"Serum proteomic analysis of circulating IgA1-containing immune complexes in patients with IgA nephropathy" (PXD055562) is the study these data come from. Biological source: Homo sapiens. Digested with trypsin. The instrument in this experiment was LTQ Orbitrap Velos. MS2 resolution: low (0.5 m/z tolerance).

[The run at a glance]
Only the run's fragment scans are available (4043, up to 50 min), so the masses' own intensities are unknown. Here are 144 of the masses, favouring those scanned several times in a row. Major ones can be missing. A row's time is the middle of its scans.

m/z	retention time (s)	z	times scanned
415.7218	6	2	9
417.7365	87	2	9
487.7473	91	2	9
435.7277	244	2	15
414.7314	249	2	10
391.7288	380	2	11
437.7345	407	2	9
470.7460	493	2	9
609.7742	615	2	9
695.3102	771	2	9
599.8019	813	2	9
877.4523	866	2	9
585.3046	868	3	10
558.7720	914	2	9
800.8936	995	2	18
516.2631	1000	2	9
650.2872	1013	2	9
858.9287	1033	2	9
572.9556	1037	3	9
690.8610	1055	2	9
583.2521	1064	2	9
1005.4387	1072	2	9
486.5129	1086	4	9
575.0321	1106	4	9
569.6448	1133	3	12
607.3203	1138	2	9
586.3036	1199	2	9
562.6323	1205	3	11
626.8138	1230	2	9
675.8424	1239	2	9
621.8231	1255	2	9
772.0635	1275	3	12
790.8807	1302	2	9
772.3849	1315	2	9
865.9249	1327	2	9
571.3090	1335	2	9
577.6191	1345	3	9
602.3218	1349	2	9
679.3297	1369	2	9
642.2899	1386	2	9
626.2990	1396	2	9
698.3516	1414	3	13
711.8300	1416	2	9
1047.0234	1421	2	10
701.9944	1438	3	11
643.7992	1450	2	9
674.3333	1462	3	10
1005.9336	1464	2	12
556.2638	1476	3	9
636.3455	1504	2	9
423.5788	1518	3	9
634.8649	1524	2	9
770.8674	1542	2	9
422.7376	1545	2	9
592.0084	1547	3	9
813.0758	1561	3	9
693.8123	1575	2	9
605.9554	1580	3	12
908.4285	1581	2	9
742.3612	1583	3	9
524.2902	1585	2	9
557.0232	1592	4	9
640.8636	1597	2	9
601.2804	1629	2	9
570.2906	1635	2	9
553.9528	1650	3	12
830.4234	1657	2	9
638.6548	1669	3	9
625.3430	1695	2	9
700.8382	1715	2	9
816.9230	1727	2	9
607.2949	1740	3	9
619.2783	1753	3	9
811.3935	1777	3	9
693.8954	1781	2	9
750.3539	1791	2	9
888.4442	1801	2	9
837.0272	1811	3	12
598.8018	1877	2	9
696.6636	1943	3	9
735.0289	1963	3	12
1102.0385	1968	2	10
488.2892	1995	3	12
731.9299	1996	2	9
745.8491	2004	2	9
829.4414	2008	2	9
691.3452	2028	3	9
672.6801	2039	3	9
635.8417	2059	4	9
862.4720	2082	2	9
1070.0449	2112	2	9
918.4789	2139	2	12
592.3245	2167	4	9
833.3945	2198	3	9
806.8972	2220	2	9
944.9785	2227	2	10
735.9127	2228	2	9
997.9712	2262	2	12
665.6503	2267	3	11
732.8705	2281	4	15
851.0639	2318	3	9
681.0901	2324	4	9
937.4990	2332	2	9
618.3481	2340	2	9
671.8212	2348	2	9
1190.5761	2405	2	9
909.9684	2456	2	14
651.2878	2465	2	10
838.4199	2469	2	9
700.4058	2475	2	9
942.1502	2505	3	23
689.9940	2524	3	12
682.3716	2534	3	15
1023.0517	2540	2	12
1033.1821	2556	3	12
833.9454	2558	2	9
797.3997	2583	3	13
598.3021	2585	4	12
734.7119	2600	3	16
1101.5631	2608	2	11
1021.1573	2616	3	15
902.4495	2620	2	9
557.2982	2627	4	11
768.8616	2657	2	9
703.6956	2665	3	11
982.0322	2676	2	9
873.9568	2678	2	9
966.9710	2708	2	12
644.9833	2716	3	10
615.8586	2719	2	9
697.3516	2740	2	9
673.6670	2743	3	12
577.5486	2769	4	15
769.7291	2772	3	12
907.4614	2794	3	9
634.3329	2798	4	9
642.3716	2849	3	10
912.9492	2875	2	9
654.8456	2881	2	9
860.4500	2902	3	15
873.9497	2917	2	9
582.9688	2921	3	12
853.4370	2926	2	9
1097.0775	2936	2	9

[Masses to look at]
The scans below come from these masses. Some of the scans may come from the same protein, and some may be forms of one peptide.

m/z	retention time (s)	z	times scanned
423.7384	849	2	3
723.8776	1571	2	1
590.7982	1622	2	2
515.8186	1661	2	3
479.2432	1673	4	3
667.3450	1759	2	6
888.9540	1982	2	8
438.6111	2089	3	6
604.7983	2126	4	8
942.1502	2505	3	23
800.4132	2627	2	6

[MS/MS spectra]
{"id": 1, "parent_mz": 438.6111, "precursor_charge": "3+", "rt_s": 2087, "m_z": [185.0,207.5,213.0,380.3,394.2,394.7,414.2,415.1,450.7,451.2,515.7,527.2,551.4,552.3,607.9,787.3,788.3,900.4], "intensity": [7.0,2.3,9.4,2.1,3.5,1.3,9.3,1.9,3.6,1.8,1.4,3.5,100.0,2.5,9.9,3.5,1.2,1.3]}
Rank 1: VLADKFIIPGLK (prob. 99%)
Protein: Apolipoprotein B-100 (APOB, P04114)
Peak identities:
| m/z | ion |
|---|---|
| 414.2 | y4 |
| 207.5 | y4(2+) |
| 551.4 | y10(2+) |
| 607.9 | y11(2+) |
| 213.0 | b2 |
| 900.4 | b8 |
| 450.7 | b8(2+) |
| 185.0 | a2 |
| 415.1 | y4 13C |

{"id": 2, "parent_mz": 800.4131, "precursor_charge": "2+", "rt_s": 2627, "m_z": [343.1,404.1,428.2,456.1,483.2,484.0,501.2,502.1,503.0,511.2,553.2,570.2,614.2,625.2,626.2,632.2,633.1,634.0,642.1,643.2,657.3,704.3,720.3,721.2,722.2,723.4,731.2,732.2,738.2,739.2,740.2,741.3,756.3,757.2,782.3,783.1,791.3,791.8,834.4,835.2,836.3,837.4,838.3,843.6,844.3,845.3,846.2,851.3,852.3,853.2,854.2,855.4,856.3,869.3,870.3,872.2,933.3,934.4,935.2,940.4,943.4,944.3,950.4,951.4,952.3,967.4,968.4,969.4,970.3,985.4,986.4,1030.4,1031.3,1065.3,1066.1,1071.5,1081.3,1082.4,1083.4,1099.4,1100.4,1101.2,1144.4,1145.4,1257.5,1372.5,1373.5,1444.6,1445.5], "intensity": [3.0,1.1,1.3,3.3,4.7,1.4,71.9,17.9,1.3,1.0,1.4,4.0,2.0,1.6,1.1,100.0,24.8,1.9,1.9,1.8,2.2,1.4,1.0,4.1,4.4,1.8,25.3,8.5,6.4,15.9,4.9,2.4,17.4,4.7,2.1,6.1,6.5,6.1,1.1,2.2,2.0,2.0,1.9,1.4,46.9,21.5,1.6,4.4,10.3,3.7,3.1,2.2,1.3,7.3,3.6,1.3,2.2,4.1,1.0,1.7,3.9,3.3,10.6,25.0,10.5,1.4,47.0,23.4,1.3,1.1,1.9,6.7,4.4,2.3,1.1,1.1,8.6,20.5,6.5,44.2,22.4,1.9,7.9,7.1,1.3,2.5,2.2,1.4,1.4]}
Rank 1: LNDLNSVLVMPTFH (prob. 99%)
Protein: Apolipoprotein B-100 (APOB, P04114)
Peak identities:
| m/z | ion |
|---|---|
| 501.2 | y4 |
| 632.2 | y5 |
| 731.2 | y6 |
| 844.3 | y7 |
| 943.4 | y8 |
| 1030.4 | y9 |
| 1144.4 | y10 |
| 1372.5 | y12 |
| 343.1 | b3 |
| 456.1 | b4 |
| 570.2 | b5 |
| 657.3 | b6 |
| 756.3 | b7 |
| 869.3 | b8 |
| 968.4 | b9 |
| 1099.4 | b10 |
| 1444.6 | b13 |
| 483.2 | y4-H2O |
| 614.2 | y5-H2O |
| 738.2 | b7-H2O |
| 739.2 | b7-NH3 |
| 851.3 | b8-H2O |
| 852.3 | b8-NH3 |
| 950.4 | b9-H2O |
| 951.4 | b9-NH3 |
| 1081.3 | b10-H2O |
| 1082.4 | b10-NH3 |
| 791.3 | precursor-H2O(2+) |
| 484.0 | y4-H2O 13C |
| 502.1 | y4 13C |
| 633.1 | y5 13C |
| 732.2 | y6 13C |
| 740.2 | b7-NH3 13C |
| 757.2 | b7 13C |
| 845.3 | y7 13C |
| 853.2 | b8-NH3 13C |
| 870.3 | b8 13C |
| 952.3 | b9-NH3 13C |
| 969.4 | b9 13C |
| 1031.3 | y9 13C |
| 1083.4 | b10-NH3 13C |
| 1100.4 | b10 13C |
| 1145.4 | y10 13C |
| 1373.5 | y12 13C |
| 1445.5 | b13 13C |

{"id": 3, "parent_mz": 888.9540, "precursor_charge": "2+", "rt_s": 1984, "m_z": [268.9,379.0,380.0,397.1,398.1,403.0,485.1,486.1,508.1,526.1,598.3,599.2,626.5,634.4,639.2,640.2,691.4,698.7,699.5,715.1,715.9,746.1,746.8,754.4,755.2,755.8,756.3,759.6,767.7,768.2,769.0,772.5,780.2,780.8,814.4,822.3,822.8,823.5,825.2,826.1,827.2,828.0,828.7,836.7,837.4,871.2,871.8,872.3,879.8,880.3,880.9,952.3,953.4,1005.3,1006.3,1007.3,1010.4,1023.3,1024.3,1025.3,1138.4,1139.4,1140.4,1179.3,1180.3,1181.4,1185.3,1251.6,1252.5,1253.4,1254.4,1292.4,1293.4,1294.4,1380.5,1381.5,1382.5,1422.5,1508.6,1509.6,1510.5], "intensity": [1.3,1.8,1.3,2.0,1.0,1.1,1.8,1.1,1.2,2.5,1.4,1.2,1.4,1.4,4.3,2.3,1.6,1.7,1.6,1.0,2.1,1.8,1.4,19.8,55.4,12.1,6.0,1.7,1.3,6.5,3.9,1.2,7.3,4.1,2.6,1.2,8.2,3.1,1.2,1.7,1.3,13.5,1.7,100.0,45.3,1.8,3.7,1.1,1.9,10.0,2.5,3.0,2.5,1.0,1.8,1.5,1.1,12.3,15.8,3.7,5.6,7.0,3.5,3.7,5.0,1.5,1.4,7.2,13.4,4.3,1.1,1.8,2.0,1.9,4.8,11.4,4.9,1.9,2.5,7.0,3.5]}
Rank 1: LELELRPTGEIEQYS (prob. 99%)
Protein: Apolipoprotein B-100 (APOB, P04114)
Peak identities:
| m/z | ion |
|---|---|
| 526.1 | y4 |
| 639.2 | y5 |
| 768.2 | y6 |
| 1023.3 | y9 |
| 1179.3 | y10 |
| 754.4 | b6 |
| 952.3 | b8 |
| 1138.4 | b10 |
| 1251.6 | b11 |
| 1380.5 | b12 |
| 1508.6 | b13 |
| 755.2 | b13(2+) |
| 836.7 | b14(2+) |
| 640.2 | y5 13C |

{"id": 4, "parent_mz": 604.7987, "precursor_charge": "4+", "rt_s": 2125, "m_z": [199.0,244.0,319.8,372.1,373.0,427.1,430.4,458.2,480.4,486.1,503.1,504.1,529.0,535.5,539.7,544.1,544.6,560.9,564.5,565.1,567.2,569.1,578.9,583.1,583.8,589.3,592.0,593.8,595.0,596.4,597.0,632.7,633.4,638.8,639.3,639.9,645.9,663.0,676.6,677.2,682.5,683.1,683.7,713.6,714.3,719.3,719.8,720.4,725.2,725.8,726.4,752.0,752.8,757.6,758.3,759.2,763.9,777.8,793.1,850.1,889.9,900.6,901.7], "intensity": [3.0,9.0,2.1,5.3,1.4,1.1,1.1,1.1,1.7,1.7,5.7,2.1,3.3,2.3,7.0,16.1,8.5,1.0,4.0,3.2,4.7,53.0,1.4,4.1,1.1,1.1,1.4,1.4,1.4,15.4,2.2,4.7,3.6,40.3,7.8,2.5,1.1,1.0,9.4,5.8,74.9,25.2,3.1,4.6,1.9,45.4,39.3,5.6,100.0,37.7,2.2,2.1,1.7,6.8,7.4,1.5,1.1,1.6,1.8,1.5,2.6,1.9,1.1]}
Rank 1: SGVQMNTNFFHESGLEAHVALK (prob. 99%)
Protein: Apolipoprotein B-100 (APOB, P04114)
Peak identities:
| m/z | ion |
|---|---|
| 319.8 | y6(2+) |
| 719.3 | y13(2+) |
| 638.8 | y17(3+) |
| 682.5 | y18(3+) |
| 725.2 | y19(3+) |
| 244.0 | b3 |
| 372.1 | b4 |
| 503.1 | b5 |
| 889.9 | b16(2+) |
| 676.6 | y18-H2O(3+) or y18-NH3(3+) |
| 373.0 | b4 13C |
| 504.1 | b5 13C |

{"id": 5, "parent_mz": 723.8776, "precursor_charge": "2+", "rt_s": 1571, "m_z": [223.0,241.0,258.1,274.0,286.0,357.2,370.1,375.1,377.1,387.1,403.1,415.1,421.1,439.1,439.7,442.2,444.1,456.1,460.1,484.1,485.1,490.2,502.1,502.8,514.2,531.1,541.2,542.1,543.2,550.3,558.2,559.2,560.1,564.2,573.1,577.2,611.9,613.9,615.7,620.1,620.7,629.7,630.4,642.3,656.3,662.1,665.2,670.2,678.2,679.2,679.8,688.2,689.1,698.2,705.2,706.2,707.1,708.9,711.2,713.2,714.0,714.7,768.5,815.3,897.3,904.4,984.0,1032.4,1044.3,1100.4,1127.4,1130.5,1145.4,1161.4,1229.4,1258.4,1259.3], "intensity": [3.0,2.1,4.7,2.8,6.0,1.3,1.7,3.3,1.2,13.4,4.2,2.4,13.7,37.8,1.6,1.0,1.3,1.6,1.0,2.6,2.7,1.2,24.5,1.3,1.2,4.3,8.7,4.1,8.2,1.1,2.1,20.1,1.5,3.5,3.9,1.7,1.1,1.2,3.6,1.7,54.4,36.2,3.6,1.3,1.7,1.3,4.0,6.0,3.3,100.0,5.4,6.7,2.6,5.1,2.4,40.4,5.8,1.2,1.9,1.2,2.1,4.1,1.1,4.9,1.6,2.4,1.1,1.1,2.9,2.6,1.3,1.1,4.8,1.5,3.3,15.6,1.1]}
Rank 1: DAVEKPQEFTIVA (prob. 99%)
Protein: Apolipoprotein B-100 (APOB, P04114)
Peak identities:
| m/z | ion |
|---|---|
| 403.1 | y4 |
| 679.2 | y6 |
| 904.4 | y8 |
| 286.0 | b3 |
| 415.1 | b4 |
| 543.2 | b5 |
| 897.3 | b8 |
| 1044.3 | b9 |
| 1145.4 | b10 |
| 1258.4 | b11 |
| 629.7 | b11(2+) |
| 620.7 | b11-H2O(2+) |
| 258.1 | a3 |
| 387.1 | a4 |
| 1259.3 | b11 13C |

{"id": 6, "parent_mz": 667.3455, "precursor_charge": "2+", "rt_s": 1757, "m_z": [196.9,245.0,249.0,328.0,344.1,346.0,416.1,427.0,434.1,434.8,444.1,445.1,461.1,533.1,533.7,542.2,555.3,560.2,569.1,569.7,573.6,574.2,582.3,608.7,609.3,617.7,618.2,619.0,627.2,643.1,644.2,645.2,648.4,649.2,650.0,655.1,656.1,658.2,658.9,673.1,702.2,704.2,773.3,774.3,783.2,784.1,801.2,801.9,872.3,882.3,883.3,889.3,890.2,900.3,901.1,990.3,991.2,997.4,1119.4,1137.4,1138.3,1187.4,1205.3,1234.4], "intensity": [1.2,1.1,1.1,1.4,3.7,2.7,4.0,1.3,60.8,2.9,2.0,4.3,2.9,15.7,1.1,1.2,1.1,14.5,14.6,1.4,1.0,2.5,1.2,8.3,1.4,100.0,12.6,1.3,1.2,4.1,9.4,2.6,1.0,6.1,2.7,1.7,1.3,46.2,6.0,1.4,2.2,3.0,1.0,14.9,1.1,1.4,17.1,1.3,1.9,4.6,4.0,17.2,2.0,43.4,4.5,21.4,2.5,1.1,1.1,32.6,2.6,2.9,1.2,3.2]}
Rank 1: VPFTDLQVPSCK (prob. 99%)
Protein: Apolipoprotein B-100 (APOB, P04114)
Peak identities:
| m/z | ion |
|---|---|
| 434.1 | y4 |
| 533.1 | y5 |
| 774.3 | y7 |
| 889.3 | y8 |
| 990.3 | y9 |
| 1137.4 | y10 |
| 569.1 | y10(2+) |
| 1234.4 | y11 |
| 617.7 | y11(2+) |
| 344.1 | b3 |
| 445.1 | b4 |
| 560.2 | b5 |
| 801.2 | b7 |
| 900.3 | b8 |
| 997.4 | b9 |
| 1187.4 | b11 |
| 416.1 | y4-H2O |
| 643.1 | y6-H2O |
| 644.2 | y6-NH3 |
| 608.7 | y11-H2O(2+) |
| 882.3 | b8-H2O |
| 658.2 | precursor-H2O(2+) |
| 645.2 | y6-NH3 13C |
| 890.2 | y8 13C |
| 991.2 | y9 13C |
| 1138.3 | y10 13C |

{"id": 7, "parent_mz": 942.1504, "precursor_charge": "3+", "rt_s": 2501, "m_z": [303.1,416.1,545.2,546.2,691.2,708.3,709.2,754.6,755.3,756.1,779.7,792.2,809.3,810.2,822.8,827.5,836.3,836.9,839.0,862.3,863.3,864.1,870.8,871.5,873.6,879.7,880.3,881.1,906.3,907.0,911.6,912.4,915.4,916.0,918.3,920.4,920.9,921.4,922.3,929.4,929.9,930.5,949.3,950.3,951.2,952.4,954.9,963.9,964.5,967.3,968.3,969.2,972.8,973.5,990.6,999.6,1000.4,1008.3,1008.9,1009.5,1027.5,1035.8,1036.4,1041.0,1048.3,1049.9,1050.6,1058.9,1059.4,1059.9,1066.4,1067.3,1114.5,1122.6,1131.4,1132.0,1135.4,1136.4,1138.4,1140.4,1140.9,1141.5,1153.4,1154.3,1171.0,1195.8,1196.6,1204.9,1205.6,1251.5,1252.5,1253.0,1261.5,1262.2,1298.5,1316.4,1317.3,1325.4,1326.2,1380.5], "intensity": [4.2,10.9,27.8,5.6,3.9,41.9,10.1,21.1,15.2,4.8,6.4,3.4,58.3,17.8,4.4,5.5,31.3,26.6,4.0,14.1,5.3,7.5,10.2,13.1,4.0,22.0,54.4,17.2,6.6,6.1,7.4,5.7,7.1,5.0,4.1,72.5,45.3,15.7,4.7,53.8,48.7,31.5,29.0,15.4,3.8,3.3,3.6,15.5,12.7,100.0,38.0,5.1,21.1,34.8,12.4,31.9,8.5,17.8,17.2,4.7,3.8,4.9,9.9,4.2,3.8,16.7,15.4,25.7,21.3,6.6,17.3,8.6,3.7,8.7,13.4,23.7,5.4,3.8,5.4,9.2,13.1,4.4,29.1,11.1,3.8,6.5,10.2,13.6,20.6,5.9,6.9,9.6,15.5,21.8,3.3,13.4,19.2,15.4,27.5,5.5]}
Relative to scan 3, the neutral mass is about 1047.54 Da heavier. The peaks in common include that scan's b10, b11, b12 and b14(2+).
Rank 1: LELELRPTGEIEQYSVSATYELQR (prob. 99%)
Protein: Apolipoprotein B-100 (APOB, P04114)
Peak identities:
| m/z | ion |
|---|---|
| 303.1 | y2 |
| 416.1 | y3 |
| 545.2 | y4 |
| 708.3 | y5 |
| 809.3 | y6 |
| 880.3 | y7 |
| 967.3 | y8 |
| 1066.4 | y9 |
| 1153.4 | y10 |
| 1316.4 | y11 |
| 1036.4 | y18(2+) |
| 1138.4 | b10 |
| 1251.5 | b11 |
| 1380.5 | b12 |
| 836.3 | b14(2+) |
| 879.7 | b15(2+) |
| 929.4 | b16(2+) |
| 973.5 | b17(2+) |
| 1008.3 | b18(2+) |
| 1058.9 | b19(2+) |
| 1140.9 | b20(2+) |
| 1204.9 | b21(2+) |
| 1261.5 | b22(2+) |
| 1325.4 | b23(2+) |
| 862.3 | y7-H2O |
| 1135.4 | y10-H2O |
| 1298.5 | y11-H2O |
| 870.8 | b15-H2O(2+) |
| 920.4 | b16-H2O(2+) |
| 963.9 | b17-H2O(2+) |
| 999.6 | b18-H2O(2+) |
| 546.2 | y4 13C |
| 709.2 | y5 13C |
| 810.2 | y6 13C |
| 881.1 | y7 13C |
| 968.3 | y8 13C |
| 1067.3 | y9 13C |
| 1154.3 | y10 13C |

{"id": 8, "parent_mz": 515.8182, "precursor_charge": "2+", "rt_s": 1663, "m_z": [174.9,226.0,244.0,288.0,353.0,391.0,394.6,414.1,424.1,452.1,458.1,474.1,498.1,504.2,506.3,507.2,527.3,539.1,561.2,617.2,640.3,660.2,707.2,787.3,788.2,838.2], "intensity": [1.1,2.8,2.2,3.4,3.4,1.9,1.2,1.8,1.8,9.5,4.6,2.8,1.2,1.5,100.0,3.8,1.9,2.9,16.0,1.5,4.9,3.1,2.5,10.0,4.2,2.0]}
Rank 1: DKFIIPGLK (prob. 90%)
Protein: Apolipoprotein B-100 (APOB, P04114)
Peak identities:
| m/z | ion |
|---|---|
| 640.3 | y6 |
| 787.3 | y7 |
| 458.1 | y8(2+) |
| 244.0 | b2 |
| 391.0 | b3 |
| 504.2 | b4 |
| 617.2 | b5 |
| 226.0 | b2-H2O |
| 788.2 | y7 13C |

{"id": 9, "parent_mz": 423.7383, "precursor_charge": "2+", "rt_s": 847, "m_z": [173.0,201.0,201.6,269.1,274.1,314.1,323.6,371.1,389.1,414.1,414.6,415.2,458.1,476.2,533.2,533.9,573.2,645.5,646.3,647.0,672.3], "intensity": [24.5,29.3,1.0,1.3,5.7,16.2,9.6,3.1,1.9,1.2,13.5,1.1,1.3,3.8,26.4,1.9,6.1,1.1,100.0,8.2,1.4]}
Rank 1: SILGSDVR (prob. 99%)
Protein: Apolipoprotein B-100 (APOB, P04114)
Peak identities:
| m/z | ion |
|---|---|
| 274.1 | y2 |
| 389.1 | y3 |
| 476.2 | y4 |
| 533.2 | y5 |
| 646.3 | y6 |
| 323.6 | y6(2+) |
| 201.0 | b2 |
| 314.1 | b3 |
| 573.2 | b6 |
| 672.3 | b7 |
| 173.0 | a2 |
| 414.6 | precursor-H2O(2+) |

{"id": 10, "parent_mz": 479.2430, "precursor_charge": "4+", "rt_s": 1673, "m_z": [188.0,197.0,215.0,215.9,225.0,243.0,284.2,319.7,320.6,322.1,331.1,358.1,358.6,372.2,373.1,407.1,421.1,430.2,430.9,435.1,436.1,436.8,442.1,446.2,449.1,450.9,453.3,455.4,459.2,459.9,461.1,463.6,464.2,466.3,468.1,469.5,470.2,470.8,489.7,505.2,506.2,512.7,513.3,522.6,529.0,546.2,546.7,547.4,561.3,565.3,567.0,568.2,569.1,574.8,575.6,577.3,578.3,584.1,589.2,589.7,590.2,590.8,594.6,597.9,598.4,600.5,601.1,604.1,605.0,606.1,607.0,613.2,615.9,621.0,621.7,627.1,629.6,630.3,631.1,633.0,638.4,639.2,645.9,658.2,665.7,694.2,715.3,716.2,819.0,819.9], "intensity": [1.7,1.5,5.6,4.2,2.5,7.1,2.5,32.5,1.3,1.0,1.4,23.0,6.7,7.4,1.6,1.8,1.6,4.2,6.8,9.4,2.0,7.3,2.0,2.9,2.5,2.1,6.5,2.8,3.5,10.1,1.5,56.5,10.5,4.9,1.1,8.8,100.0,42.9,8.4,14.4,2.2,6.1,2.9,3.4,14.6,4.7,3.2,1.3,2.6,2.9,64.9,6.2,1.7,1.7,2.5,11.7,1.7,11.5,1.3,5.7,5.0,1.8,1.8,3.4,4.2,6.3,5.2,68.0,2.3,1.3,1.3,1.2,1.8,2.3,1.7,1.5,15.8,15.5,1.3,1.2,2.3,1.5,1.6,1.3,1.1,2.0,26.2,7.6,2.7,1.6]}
Rank 1: NTNFFHESGLEAHVALK (prob. 99%)
Protein: Apolipoprotein B-100 (APOB, P04114)
Peak identities:
| m/z | ion |
|---|---|
| 430.2 | y4 |
| 638.4 | y6 |
| 319.7 | y6(2+) |
| 469.5 | y9(2+) |
| 577.3 | y11(2+) |
| 459.2 | b4-H2O |
| 529.0 | y14(3+) or b14(3+) |
| 567.0 | y15(3+) or y5 |
| 630.3 | b11-NH3(2+) or b11-H2O(2+) |

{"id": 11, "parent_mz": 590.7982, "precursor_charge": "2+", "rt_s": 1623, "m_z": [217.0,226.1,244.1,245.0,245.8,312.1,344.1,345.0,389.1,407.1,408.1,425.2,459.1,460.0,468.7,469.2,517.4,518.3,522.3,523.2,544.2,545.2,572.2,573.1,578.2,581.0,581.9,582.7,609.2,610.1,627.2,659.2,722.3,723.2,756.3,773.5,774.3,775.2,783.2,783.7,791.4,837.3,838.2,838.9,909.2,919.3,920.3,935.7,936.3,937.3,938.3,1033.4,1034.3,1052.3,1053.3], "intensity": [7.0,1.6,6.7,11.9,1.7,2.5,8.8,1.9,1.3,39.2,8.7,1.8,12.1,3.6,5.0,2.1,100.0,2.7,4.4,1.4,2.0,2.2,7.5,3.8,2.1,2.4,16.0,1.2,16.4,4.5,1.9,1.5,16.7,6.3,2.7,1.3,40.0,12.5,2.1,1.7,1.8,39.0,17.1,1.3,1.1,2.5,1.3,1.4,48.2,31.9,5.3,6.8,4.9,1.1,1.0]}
Rank 1: FPVDLSDYPK (prob. 99%)
Protein: Apolipoprotein B-100 (APOB, P04114)
Peak identities:
| m/z | ion |
|---|---|
| 244.1 | y2 |
| 407.1 | y3 |
| 522.3 | y4 |
| 609.2 | y5 |
| 722.3 | y6 |
| 837.3 | y7 |
| 936.3 | y8 |
| 468.7 | y8(2+) |
| 1033.4 | y9 |
| 517.4 | y9(2+) |
| 245.0 | b2 |
| 344.1 | b3 |
| 459.1 | b4 |
| 572.2 | b5 |
| 774.3 | b7 |
| 756.3 | b7-H2O |
| 217.0 | a2 |
| 544.2 | a5 |
| 581.9 | precursor-H2O(2+) |
| 408.1 | y3 13C |
| 460.0 | b4 13C |
| 523.2 | y4 13C |
| 573.1 | b5 13C |
| 610.1 | y5 13C |
| 723.2 | y6 13C |
| 775.2 | b7 13C |
| 838.2 | y7 13C |

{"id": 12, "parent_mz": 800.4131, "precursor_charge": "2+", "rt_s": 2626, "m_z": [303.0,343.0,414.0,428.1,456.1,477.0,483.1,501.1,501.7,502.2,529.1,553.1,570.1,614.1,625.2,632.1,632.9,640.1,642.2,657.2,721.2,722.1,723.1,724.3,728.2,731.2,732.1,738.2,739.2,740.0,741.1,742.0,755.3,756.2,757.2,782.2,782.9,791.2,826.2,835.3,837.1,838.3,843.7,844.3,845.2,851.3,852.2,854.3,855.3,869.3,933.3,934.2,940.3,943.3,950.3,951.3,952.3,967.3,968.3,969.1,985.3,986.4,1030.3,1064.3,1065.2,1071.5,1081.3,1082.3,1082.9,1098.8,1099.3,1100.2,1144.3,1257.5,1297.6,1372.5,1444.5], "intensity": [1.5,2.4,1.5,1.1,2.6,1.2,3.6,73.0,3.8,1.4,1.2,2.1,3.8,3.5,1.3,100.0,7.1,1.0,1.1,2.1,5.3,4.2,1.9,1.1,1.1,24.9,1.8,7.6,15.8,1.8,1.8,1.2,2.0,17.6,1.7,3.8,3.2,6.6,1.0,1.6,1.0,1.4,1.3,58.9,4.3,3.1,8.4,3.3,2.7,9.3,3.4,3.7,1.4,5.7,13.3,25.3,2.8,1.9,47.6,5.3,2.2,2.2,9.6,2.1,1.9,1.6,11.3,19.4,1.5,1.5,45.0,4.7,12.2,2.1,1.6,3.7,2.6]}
The same precursor as scan 2 and at about the same time. Shared peaks include scan 2's y4, y5, y6, y7, y8, y9, y10 and y12.
Rank 1: LNDLNSVLVMPTFH (prob. 99%)
Protein: Apolipoprotein B-100 (APOB, P04114)
Peak identities:
| m/z | ion |
|---|---|
| 303.0 | y2 |
| 501.1 | y4 |
| 632.1 | y5 |
| 731.2 | y6 |
| 844.3 | y7 |
| 943.3 | y8 |
| 1030.3 | y9 |
| 1144.3 | y10 |
| 1257.5 | y11 |
| 1372.5 | y12 |
| 343.0 | b3 |
| 456.1 | b4 |
| 570.1 | b5 |
| 657.2 | b6 |
| 756.2 | b7 |
| 869.3 | b8 |
| 968.3 | b9 |
| 1099.3 | b10 |
| 1444.5 | b13 |
| 483.1 | y4-H2O |
| 614.1 | y5-H2O |
| 553.1 | b5-NH3 |
| 738.2 | b7-H2O |
| 739.2 | b7-NH3 |
| 851.3 | b8-H2O |
| 852.2 | b8-NH3 |
| 950.3 | b9-H2O |
| 951.3 | b9-NH3 |
| 1081.3 | b10-H2O |
| 1082.3 | b10-NH3 |
| 791.2 | precursor-H2O(2+) |
| 632.9 | y5 13C |
| 732.1 | y6 13C |
| 740.0 | b7-NH3 13C |
| 757.2 | b7 13C |
| 845.2 | y7 13C |
| 952.3 | b9-NH3 13C |
| 969.1 | b9 13C |
| 1100.2 | b10 13C |

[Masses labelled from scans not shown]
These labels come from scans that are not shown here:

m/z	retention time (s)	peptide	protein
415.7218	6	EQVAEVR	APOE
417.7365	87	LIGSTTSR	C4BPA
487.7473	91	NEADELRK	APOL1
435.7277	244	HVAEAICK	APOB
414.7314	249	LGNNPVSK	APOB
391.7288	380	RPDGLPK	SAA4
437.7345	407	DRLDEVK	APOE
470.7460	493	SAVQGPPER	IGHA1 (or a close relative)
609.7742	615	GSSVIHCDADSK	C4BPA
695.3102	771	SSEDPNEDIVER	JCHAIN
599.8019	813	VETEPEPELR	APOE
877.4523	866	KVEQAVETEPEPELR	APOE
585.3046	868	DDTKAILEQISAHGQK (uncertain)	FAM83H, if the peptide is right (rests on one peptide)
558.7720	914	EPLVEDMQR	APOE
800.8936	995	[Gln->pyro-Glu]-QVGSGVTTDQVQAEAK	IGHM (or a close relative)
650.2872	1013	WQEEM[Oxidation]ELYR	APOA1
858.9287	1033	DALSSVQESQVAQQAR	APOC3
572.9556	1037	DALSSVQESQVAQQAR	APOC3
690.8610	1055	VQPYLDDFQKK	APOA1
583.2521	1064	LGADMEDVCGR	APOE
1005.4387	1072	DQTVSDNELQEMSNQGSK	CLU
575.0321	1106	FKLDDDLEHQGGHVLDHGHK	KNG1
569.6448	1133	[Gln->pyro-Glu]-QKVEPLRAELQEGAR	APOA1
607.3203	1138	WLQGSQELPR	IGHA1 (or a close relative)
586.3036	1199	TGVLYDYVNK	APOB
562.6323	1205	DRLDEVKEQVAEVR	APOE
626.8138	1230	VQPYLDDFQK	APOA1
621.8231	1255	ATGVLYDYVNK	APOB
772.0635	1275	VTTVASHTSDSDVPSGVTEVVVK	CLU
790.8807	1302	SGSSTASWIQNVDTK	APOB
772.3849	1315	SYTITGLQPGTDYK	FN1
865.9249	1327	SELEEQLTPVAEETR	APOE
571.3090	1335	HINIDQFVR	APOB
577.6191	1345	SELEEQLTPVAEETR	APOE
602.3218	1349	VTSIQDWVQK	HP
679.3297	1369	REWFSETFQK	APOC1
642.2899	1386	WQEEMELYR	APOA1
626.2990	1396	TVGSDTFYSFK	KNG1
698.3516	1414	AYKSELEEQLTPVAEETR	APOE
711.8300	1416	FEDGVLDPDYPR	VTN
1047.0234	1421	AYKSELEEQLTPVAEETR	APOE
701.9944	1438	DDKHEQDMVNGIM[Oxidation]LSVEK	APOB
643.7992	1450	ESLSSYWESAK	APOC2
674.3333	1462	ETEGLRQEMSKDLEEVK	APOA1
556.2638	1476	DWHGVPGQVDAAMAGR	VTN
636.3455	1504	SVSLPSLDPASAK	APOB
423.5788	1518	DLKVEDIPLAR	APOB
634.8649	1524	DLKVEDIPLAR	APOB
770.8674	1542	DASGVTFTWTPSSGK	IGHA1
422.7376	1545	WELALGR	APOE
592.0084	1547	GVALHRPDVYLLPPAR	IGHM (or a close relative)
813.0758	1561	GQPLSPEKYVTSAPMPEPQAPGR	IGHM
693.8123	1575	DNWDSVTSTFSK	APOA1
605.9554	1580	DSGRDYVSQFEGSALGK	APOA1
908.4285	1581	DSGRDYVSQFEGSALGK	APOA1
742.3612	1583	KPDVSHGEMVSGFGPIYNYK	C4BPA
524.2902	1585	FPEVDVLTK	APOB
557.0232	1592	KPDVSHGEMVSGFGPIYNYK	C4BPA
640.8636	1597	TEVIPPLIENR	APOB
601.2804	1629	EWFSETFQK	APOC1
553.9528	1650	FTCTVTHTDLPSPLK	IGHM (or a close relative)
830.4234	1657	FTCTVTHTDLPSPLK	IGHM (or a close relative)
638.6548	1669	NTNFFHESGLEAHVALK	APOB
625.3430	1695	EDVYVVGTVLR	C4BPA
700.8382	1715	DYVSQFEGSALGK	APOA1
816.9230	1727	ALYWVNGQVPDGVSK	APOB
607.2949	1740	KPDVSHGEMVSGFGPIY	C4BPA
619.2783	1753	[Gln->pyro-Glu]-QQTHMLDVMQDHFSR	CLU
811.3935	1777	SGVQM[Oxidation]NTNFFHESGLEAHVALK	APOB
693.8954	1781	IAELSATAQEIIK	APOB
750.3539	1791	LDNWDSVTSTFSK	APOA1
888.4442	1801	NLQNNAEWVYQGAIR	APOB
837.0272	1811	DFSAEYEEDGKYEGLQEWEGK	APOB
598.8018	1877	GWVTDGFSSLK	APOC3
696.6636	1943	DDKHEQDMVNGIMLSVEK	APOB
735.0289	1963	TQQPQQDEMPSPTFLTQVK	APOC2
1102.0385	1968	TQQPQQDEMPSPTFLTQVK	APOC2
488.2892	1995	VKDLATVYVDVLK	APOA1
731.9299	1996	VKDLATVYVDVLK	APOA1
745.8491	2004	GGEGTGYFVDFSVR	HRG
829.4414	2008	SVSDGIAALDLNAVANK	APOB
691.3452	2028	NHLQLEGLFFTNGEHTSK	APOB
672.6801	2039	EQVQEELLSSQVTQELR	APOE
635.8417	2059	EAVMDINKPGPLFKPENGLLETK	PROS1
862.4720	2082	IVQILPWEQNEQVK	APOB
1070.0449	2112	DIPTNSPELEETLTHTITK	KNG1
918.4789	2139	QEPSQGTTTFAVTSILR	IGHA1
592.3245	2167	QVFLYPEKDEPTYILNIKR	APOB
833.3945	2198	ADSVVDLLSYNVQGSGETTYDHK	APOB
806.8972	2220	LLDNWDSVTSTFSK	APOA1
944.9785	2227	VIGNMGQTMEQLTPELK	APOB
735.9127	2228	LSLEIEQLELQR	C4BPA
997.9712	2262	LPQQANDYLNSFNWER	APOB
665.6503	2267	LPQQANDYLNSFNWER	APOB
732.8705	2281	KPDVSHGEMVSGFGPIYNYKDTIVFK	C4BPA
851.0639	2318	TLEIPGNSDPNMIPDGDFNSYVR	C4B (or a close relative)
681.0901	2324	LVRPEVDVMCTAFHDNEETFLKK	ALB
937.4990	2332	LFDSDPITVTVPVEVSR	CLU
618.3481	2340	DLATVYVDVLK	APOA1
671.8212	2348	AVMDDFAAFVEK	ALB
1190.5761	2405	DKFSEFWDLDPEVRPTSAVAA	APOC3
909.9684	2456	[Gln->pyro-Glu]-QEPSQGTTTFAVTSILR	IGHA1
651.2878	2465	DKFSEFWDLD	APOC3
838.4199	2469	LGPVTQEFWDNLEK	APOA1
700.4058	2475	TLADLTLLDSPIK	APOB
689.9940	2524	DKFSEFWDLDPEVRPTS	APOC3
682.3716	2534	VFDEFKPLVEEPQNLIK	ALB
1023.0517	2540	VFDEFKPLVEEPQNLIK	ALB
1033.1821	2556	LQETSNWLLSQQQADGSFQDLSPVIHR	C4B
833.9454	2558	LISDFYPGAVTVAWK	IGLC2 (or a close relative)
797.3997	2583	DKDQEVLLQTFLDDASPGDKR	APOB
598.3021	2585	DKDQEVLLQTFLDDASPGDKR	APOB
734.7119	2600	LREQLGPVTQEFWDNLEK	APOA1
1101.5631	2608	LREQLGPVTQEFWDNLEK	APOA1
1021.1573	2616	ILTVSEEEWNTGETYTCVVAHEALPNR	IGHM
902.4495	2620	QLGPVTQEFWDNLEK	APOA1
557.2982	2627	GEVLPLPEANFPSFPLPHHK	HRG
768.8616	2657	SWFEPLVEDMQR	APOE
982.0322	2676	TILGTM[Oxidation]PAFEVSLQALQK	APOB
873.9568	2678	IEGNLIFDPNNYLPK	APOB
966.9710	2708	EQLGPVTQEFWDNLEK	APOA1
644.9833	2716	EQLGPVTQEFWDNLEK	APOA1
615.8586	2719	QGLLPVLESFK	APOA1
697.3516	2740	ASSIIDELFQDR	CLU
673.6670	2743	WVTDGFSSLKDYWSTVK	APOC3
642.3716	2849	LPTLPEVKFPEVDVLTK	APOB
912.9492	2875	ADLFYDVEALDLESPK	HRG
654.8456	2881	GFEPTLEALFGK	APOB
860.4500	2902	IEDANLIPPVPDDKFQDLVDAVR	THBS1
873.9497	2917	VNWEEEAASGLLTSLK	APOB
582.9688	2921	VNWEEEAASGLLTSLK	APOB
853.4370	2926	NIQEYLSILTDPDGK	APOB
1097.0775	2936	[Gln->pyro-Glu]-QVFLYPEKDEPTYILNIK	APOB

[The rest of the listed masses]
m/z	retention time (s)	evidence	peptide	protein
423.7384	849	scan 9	SILGSDVR	APOB
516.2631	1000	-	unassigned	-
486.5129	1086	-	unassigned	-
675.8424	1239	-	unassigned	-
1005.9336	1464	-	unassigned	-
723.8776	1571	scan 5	DAVEKPQEFTIVA	APOB
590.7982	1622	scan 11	FPVDLSDYPK	APOB
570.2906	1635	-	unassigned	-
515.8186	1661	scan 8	DKFIIPGLK	APOB
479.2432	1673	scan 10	NTNFFHESGLEAHVALK	APOB
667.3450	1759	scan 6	VPFTDLQVPSCK	APOB
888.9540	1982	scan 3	LELELRPTGEIEQYS	APOB
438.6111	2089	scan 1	VLADKFIIPGLK	APOB
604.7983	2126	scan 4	SGVQMNTNFFHESGLEAHVALK	APOB
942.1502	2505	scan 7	LELELRPTGEIEQYSVSATYELQR	APOB
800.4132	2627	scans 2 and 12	LNDLNSVLVMPTFH	APOB
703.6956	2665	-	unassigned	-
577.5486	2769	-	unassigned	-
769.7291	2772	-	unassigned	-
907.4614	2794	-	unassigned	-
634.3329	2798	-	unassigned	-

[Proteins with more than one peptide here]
- Scans 1, 2, 3, 4, 5, 6, 7, 8, 9, 10, 11 and 12: 11 peptides of Apolipoprotein B-100 (APOB, P04114). These scans cover residues 897-918, 1001-1024, 1193-1202, 2044-2056, 3284-3291 and 3725-3762 of its 4563 residues.